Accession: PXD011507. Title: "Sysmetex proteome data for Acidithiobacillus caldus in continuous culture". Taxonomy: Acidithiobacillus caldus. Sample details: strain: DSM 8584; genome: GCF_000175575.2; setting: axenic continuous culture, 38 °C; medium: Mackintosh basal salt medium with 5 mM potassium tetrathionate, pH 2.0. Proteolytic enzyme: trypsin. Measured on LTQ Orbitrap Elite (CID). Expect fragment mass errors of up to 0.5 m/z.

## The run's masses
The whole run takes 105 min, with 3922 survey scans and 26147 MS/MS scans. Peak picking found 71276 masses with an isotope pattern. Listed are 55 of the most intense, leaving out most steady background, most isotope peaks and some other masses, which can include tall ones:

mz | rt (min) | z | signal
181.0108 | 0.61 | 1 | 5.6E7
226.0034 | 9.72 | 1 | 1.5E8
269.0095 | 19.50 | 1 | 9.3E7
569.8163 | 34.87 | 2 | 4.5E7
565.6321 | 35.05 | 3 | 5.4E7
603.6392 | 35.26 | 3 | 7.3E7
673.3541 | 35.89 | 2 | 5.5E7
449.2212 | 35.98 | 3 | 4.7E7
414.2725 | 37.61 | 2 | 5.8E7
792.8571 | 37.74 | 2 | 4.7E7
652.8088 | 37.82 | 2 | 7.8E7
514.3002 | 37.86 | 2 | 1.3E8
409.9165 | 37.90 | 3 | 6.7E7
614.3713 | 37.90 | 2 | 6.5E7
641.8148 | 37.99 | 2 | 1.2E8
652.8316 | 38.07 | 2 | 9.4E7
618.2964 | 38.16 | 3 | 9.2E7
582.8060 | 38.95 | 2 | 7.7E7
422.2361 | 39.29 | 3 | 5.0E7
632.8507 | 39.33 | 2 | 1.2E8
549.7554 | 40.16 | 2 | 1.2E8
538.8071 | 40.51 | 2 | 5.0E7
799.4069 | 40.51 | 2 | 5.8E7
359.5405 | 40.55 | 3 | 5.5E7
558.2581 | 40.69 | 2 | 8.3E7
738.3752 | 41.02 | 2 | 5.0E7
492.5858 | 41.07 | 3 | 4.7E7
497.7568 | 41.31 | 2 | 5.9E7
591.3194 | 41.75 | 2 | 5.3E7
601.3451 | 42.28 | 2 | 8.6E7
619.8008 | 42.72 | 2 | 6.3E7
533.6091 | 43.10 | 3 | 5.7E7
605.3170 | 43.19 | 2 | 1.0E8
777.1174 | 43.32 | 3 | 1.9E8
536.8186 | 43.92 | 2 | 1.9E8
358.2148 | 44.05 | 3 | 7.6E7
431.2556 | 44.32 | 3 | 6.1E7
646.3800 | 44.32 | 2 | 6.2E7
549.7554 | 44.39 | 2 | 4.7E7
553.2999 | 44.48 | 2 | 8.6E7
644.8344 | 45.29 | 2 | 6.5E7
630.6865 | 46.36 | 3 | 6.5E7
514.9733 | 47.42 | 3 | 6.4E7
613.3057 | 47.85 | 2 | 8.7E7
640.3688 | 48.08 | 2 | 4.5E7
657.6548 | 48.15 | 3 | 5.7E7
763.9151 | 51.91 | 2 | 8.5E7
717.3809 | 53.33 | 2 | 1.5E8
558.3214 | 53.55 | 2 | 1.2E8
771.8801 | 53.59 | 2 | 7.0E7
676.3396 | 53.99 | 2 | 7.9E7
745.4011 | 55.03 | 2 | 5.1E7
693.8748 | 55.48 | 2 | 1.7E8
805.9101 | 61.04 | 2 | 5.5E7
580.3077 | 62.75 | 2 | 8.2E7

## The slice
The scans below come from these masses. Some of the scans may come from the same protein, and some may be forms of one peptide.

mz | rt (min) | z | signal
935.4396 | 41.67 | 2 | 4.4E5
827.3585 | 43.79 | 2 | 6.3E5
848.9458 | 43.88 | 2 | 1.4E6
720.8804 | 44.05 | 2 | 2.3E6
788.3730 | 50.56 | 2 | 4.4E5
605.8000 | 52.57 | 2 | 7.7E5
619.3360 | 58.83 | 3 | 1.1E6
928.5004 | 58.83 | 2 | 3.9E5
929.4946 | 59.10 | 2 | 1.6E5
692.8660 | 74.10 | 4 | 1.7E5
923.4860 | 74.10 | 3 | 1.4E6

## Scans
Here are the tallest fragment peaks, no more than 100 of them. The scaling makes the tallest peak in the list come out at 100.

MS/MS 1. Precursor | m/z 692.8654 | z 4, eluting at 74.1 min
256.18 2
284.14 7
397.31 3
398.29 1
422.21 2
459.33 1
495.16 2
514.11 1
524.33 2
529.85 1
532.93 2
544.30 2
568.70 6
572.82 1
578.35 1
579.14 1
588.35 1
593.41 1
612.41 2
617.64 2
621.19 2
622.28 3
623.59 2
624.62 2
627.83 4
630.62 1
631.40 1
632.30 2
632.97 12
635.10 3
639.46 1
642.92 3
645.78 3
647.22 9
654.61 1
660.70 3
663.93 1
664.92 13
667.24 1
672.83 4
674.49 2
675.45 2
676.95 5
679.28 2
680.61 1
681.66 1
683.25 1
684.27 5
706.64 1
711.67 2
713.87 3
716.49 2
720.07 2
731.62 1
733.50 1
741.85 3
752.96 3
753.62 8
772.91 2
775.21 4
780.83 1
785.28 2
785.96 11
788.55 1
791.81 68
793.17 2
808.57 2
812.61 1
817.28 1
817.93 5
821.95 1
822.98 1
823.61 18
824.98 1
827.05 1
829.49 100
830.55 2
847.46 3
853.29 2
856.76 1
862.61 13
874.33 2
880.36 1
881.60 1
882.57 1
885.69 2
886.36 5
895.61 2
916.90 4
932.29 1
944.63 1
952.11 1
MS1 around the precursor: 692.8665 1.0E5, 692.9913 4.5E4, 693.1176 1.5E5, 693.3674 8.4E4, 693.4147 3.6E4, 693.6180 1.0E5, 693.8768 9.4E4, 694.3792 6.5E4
Ranked matches: {"[Acetyl]-AAVLDTQHEQELQQAQEALVHLVR": 0.99}
Source protein: DUF1641 domain-containing protein (BAE27_14015, A0A1E7YJI9)
Peaks accounted for:
829.49  y21+++
791.81  y20+++
862.61  y22+++
632.97  b11++
284.14  b3
916.90  b16++
752.96  y13++
397.31  b4
398.29  b4 13C

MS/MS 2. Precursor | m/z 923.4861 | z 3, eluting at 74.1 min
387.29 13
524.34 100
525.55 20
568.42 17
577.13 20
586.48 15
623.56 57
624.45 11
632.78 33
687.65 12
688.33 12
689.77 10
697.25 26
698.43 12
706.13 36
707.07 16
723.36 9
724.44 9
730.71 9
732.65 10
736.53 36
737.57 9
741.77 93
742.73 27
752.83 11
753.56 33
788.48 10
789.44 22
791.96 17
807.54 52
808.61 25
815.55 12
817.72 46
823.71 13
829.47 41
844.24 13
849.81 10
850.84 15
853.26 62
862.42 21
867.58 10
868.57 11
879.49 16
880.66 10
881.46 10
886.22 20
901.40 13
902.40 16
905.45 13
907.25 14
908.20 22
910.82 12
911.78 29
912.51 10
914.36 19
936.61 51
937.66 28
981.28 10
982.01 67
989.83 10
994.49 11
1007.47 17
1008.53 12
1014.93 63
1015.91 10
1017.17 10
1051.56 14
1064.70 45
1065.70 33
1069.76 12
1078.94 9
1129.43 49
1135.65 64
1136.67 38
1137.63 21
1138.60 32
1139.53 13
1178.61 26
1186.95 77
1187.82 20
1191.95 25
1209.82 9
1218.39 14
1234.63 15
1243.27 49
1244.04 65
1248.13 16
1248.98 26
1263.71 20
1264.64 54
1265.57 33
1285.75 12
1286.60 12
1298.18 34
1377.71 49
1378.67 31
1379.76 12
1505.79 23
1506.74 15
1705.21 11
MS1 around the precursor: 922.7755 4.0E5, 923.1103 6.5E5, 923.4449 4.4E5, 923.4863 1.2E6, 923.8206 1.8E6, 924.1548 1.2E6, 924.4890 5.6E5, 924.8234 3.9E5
Ranked matches: {"[Acetyl]-AAVLDTQHEQELQQAQEALVHLVR": 0.99}
Source protein: DUF1641 domain-containing protein (BAE27_14015, A0A1E7YJI9)
Peaks accounted for:
524.34  y4
1186.95  y20++
1135.65  y10
1014.93  y17++
853.26  b15++
623.56  y5
1264.64  b11
807.54  y7
936.61  y8
1377.71  b12
1129.43  y19++
1243.27  y21++
817.72  y14++ or b14++
1064.70  y9
829.47  y21+++
1136.67  y10 13C
736.53  y6
1065.70  y9 13C
1265.57  b11 13C
632.78  b11++ or y11++
1378.67  b12 13C
937.66  y8 13C
808.61  y7 13C
1191.95  b21++
1505.79  b13
1263.71  y11
1007.47  b9
568.42  b10++ or y10++
1248.13  b22++
1506.74  b13 13C
387.29  y3
1008.53  b9 13C
624.45  y5 13C
881.46  y15++
1017.17  b18++
1078.94  y18++
737.57  y6 13C

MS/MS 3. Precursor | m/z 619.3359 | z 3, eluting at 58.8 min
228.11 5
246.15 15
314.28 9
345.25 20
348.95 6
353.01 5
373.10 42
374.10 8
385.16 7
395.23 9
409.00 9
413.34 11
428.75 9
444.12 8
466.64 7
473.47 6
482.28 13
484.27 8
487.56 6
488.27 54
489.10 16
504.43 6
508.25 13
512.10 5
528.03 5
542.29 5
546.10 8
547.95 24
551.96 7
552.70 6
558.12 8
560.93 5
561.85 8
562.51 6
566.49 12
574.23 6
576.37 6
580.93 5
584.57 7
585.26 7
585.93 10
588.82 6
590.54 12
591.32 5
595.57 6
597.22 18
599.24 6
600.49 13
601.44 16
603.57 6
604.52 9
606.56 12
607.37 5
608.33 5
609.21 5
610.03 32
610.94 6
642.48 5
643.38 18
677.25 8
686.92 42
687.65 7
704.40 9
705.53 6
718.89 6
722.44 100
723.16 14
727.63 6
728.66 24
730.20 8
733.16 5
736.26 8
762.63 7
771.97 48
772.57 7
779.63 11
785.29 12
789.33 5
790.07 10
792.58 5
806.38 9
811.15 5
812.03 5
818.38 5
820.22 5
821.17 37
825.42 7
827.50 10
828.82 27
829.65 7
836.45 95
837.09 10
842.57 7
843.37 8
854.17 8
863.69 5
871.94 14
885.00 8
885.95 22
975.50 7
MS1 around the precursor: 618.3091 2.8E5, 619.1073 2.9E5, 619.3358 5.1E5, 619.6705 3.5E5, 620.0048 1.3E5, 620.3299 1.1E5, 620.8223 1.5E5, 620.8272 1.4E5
Ranked matches: {"LAEVASDGLDLLDRVNR": 0.99}
Source protein: DUF1641 domain-containing protein (BAE27_14015, A0A1E7YJI9)
Peaks accounted for:
722.44  y13++
836.45  y15++
771.97  y14++
686.92  y12++
643.38  y11++
871.94  y16++
590.54  b12-H2O++
413.34  b4
585.93  y10++
395.23  b4-H2O
314.28  b3
428.75  b9++
484.27  b5

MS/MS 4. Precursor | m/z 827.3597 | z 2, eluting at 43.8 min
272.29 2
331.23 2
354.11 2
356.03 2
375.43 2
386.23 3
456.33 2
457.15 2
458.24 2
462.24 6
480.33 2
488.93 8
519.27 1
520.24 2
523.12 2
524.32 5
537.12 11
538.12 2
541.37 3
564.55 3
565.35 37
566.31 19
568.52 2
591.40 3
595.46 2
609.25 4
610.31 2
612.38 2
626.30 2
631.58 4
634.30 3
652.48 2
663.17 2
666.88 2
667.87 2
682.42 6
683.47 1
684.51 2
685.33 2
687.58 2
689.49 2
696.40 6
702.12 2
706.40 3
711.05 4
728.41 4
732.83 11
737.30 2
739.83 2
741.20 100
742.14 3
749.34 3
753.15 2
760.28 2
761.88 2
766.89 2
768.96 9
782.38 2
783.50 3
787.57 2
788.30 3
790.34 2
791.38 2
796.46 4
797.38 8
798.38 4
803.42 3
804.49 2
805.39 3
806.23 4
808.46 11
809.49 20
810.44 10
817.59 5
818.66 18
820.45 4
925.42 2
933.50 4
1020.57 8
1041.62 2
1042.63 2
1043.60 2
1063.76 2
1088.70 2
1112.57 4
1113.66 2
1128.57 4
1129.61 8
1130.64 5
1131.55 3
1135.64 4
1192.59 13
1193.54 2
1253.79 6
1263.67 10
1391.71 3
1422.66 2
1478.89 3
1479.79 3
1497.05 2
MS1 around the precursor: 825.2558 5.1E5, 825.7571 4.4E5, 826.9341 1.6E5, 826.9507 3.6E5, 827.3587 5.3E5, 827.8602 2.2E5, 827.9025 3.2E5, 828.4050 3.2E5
Ranked matches: {"MMGAAGDSLNDEMVGR": 0.99}
Source protein: DUF1641 domain-containing protein (BAE27_14015, A0A1E7YJI9)
Peaks accounted for:
818.66  parent-H2O++
1192.59  y11 or b12
1263.67  y12
1020.57  y9
696.40  y14++
820.45  y7
1135.64  y10
933.50  y8
591.40  y5
634.30  b7
1391.71  y14
706.40  y6
803.42  y7-NH3
667.87  y13++
761.88  y15++
331.23  y3
1422.66  b14
804.49  y7-NH3 13C

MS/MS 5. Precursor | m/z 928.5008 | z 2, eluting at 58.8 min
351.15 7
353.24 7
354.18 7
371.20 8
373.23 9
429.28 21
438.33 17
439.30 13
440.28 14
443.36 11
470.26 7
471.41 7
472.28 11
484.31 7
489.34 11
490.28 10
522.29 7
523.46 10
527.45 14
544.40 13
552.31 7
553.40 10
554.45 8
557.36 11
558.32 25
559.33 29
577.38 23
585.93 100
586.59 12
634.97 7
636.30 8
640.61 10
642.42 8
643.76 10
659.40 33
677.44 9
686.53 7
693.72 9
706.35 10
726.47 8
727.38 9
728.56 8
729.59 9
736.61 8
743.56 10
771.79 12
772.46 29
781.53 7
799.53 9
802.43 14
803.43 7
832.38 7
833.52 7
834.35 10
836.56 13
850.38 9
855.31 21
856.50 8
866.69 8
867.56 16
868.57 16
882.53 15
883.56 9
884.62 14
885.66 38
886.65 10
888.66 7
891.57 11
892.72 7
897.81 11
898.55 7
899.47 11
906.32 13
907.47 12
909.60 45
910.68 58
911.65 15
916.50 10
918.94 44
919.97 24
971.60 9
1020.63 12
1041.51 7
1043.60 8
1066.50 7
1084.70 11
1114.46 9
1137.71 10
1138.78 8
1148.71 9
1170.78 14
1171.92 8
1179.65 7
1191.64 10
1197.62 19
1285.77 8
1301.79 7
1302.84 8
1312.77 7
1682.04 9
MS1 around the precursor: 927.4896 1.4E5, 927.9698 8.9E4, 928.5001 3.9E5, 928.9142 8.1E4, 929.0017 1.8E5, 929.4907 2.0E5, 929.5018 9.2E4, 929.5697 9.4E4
The same neutral mass as scan 3, in a different charge state and at about the same time. Shared peaks include scan 3's b5, y10++ and y15++.
Ranked matches: {"LAEVASDGLDLLDRVNR": 0.99}
Source protein: DUF1641 domain-containing protein (BAE27_14015, A0A1E7YJI9)
Peaks accounted for:
585.93  y10++
885.66  y7
659.40  y5
772.46  y6
1197.62  b12
868.57  y7-NH3
867.56  y7-H2O
1170.78  y10
544.40  y4
836.56  y15++
1084.70  b11
557.36  y9++
553.40  b6-H2O
743.56  b8
886.65  y7 13C
971.60  b10
1682.04  b16
371.20  y3-NH3
1171.92  y10 13C
1285.77  y11
642.42  y5-NH3
686.53  b7
1179.65  b12-H2O
1312.77  b13
484.31  b5
1066.50  b11-H2O

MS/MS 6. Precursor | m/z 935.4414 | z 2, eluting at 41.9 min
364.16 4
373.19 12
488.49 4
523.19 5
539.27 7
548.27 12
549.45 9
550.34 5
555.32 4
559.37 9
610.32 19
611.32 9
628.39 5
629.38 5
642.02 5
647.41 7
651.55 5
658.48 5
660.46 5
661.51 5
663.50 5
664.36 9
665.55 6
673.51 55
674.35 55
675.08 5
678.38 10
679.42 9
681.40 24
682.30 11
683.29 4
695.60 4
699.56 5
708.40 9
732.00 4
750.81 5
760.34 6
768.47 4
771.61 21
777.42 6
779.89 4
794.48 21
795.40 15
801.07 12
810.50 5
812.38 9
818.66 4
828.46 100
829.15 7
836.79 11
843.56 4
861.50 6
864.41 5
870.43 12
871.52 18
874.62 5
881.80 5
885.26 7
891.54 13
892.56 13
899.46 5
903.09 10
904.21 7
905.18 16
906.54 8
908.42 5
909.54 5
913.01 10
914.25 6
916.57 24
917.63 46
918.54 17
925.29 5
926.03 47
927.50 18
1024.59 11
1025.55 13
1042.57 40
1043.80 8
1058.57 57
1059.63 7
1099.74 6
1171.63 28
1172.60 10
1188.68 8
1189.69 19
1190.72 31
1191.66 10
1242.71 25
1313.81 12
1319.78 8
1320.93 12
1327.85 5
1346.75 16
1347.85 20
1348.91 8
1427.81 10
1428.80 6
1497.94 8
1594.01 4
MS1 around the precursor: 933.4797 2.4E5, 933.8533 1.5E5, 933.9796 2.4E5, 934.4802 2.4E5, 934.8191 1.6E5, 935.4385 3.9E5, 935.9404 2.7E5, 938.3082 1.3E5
Ranked matches: {"EGGAQNAALMVGPDADPEK": 0.99}
Source protein: Carbamoyl phosphate synthase small chain (carA, A0A1E7YUC1)
Peaks accounted for:
828.46  y8
1058.57  y10
926.03  parent-H2O++
1042.57  b11
1171.63  y11
1242.71  y12
681.40  b8-H2O
794.48  b9-H2O
610.32  b7-H2O
927.50  y9
1025.55  b11-NH3
1313.81  y13
373.19  y3
1024.59  b11-H2O
1172.60  y11 13C
1427.81  y14
559.37  y5
812.38  b9
1059.63  y10 13C
539.27  b6-H2O
1099.74  b12
1428.80  y14 13C
810.50  y8-H2O
909.54  y9-H2O
628.39  b7

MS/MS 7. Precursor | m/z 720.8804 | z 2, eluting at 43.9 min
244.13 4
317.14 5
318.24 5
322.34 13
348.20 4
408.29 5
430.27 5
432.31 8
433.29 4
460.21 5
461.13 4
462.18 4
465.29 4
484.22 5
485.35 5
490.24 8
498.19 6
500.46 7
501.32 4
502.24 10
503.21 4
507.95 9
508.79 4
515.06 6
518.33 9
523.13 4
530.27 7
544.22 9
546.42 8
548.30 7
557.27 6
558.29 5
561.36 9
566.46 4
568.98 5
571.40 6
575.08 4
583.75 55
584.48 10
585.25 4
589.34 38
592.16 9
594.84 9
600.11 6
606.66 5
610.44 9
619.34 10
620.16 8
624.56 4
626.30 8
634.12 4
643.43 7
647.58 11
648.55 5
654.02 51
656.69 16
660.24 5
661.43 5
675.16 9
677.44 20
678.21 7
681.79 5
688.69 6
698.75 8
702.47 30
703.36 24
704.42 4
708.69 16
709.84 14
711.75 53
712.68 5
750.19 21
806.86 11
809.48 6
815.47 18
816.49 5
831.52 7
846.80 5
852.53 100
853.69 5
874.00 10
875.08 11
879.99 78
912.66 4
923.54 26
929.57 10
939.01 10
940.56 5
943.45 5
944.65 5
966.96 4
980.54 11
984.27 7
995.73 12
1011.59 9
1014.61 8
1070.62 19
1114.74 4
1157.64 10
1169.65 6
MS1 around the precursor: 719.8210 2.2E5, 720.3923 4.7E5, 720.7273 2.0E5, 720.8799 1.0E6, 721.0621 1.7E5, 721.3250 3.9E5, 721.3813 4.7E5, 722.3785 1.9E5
Ranked matches: {"AVAEFAPEPVSAPR": 0.99}
Source protein: SAM-dependent methyltransferase (BAE30_11785, A0A1E7YTF6)
Peaks accounted for:
852.53  y8
711.75  parent-H2O++
589.34  b6
923.54  y9
1070.62  y10
815.47  b8
561.36  a6
518.33  b5
1011.59  b10
490.24  a5
626.30  y6
1169.65  b12
571.40  b6-H2O
853.69  y8 13C
816.49  b8 13C
430.27  y4

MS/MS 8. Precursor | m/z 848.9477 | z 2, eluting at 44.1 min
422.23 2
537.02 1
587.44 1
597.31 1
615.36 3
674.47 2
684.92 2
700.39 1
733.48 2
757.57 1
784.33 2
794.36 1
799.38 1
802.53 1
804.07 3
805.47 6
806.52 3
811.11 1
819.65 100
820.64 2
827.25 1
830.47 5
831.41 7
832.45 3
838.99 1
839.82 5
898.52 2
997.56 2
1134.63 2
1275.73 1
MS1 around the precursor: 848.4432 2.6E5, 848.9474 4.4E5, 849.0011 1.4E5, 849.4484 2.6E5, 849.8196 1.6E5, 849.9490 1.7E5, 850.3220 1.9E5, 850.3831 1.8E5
Ranked matches: {"TNLPHHVVVYDFGAK": 0.90}
Source protein: Carbamoyl phosphate synthase small chain (carA, A0A1E7YUC1)
Peaks accounted for:
839.82  parent-H2O++
684.92  y12++
1134.63  y10
422.23  y4

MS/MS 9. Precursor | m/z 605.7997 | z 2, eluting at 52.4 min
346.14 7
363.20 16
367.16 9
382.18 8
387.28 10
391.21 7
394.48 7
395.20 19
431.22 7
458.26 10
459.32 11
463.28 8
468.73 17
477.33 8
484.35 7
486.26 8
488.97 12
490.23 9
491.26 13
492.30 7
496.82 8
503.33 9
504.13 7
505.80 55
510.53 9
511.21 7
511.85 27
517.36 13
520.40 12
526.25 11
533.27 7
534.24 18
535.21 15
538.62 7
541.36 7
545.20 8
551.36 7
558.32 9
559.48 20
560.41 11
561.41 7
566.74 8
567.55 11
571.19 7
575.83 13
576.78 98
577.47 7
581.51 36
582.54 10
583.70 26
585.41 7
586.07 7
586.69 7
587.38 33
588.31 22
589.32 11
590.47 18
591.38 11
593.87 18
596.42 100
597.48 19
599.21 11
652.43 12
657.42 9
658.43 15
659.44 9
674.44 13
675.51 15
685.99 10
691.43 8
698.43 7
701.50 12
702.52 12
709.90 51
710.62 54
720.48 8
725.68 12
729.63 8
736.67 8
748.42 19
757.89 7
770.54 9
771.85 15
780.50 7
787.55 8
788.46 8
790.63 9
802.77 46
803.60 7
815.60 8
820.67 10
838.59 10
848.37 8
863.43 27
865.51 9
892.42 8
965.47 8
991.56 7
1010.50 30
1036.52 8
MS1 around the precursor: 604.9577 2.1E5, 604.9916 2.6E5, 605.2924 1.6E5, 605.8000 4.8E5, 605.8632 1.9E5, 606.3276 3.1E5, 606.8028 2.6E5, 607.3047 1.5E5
Ranked matches: {"SLFDGSLQGMR": 0.99}
Source protein: Carbamoyl phosphate synthase small chain (carA, A0A1E7YUC1)
Peaks accounted for:
596.42  parent-H2O++
505.80  y9++
1010.50  y9
863.43  y8
748.42  y7
363.20  y3
491.26  y4
520.40  b5
463.28  b4
691.43  y6
848.37  b8
720.48  b7
1036.52  b10

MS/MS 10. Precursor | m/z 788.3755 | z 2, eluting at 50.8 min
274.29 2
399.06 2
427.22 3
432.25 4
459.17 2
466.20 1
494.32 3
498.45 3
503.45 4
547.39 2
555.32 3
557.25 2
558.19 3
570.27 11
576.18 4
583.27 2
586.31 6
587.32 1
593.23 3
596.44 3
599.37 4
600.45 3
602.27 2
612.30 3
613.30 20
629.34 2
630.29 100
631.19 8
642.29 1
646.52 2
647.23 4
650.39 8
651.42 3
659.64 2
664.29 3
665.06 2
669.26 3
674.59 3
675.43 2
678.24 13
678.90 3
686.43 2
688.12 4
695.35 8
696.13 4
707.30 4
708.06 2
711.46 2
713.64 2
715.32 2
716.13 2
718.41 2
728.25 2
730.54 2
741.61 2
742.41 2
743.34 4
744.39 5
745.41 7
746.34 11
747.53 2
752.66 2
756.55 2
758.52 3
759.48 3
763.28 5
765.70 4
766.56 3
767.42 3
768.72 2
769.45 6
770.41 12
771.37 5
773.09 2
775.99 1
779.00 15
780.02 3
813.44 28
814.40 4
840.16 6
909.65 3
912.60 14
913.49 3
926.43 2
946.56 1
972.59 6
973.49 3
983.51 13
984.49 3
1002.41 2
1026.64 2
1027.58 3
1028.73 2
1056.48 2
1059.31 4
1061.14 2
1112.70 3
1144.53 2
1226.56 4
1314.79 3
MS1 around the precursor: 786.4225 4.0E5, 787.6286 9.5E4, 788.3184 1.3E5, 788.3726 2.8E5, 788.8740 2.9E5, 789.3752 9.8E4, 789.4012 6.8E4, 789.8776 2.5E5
Ranked matches: {"YGENEAVYFAGIDK": 0.99}
Source protein: 3-hydroxyacyl-[acyl-carrier-protein] dehydratase FabZ (fabZ, A0A1E7YKA0)
Peaks accounted for:
813.44  y7
912.60  y8
983.51  y9
678.24  y12++
746.34  b7-NH3
650.39  y6
745.41  b7-H2O
763.28  b7
814.40  y7 13C
503.45  y5
432.25  y4
647.23  b6-NH3
576.18  b5-NH3
1226.56  y11
1112.70  y10
651.42  y6 13C
1314.79  b12
913.49  y8 13C
593.23  b5
664.29  b6
984.49  y9 13C
926.43  b8
747.53  b7-NH3 13C

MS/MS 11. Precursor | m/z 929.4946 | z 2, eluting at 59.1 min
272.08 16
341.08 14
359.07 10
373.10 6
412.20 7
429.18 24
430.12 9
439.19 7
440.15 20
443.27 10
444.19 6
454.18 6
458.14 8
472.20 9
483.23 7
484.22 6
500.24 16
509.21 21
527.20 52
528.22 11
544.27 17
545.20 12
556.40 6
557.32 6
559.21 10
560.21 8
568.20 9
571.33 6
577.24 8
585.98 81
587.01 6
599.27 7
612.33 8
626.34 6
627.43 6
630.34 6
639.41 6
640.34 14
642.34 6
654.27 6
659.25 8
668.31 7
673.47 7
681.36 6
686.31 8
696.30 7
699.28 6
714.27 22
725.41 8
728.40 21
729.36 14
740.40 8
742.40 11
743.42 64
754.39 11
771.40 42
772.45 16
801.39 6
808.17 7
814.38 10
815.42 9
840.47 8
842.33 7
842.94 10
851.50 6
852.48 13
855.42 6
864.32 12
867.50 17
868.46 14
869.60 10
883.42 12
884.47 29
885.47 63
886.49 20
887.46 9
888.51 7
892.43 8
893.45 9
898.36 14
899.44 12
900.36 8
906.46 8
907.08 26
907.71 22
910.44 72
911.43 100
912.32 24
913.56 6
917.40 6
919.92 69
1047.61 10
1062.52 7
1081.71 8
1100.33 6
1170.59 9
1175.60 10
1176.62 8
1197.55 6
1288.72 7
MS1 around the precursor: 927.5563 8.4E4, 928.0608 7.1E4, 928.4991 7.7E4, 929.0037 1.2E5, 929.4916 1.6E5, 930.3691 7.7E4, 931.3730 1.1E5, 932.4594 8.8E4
Ranked matches: {"LAEVASDGLDLLDRVNR at M+2": 0.85}
Source protein: DUF1641 domain-containing protein (BAE27_14015, A0A1E7YJI9)
Peaks accounted for:
585.98  y10++
919.92  parent-H2O++
743.42  b8
885.47  y7
527.20  y4-NH3
886.49  y7 13C
867.50  y7-H2O
544.27  y4
272.08  y2-NH3
528.22  y4-NH3 13C
754.39  y6-H2O
1170.59  y10
725.41  b8-H2O
659.25  y5
686.31  b7
668.31  b7-H2O
557.32  y9++
642.34  y5-NH3
1197.55  b12
571.33  b6

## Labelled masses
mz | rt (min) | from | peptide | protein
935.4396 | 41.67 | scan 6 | EGGAQNAALMVGPDADPEK | carA
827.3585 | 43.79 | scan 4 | MMGAAGDSLNDEMVGR | DUF1641 domain-containing protein (A0A1E7YJI9)
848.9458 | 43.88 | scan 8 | TNLPHHVVVYDFGAK | carA
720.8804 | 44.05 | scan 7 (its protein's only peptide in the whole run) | AVAEFAPEPVSAPR | SAM-dependent methyltransferase (A0A1E7YTF6) (rests on one peptide)
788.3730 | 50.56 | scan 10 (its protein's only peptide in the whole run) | YGENEAVYFAGIDK | fabZ (rests on one peptide)
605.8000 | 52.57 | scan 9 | SLFDGSLQGMR | carA
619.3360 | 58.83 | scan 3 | LAEVASDGLDLLDRVNR | DUF1641 domain-containing protein (A0A1E7YJI9)
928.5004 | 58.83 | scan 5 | LAEVASDGLDLLDRVNR | DUF1641 domain-containing protein (A0A1E7YJI9)
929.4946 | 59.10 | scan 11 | LAEVASDGLDLLDRVNR at M+2 | DUF1641 domain-containing protein (A0A1E7YJI9)
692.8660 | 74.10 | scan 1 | [Acetyl]-AAVLDTQHEQELQQAQEALVHLVR | DUF1641 domain-containing protein (A0A1E7YJI9)
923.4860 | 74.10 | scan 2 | [Acetyl]-AAVLDTQHEQELQQAQEALVHLVR | DUF1641 domain-containing protein (A0A1E7YJI9)

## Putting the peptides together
- Scans 1, 2, 3, 4, 5 and 11: 3 peptides of DUF1641 domain-containing protein (BAE27_14015, A0A1E7YJI9). These scans cover residues 2-25, 54-70 and 98-113 of its 207 residues.
- Scans 6, 8 and 9: 3 peptides of Carbamoyl phosphate synthase small chain (carA, A0A1E7YUC1). These scans cover residues 117-135, 180-194 and 323-333 of its 376 residues.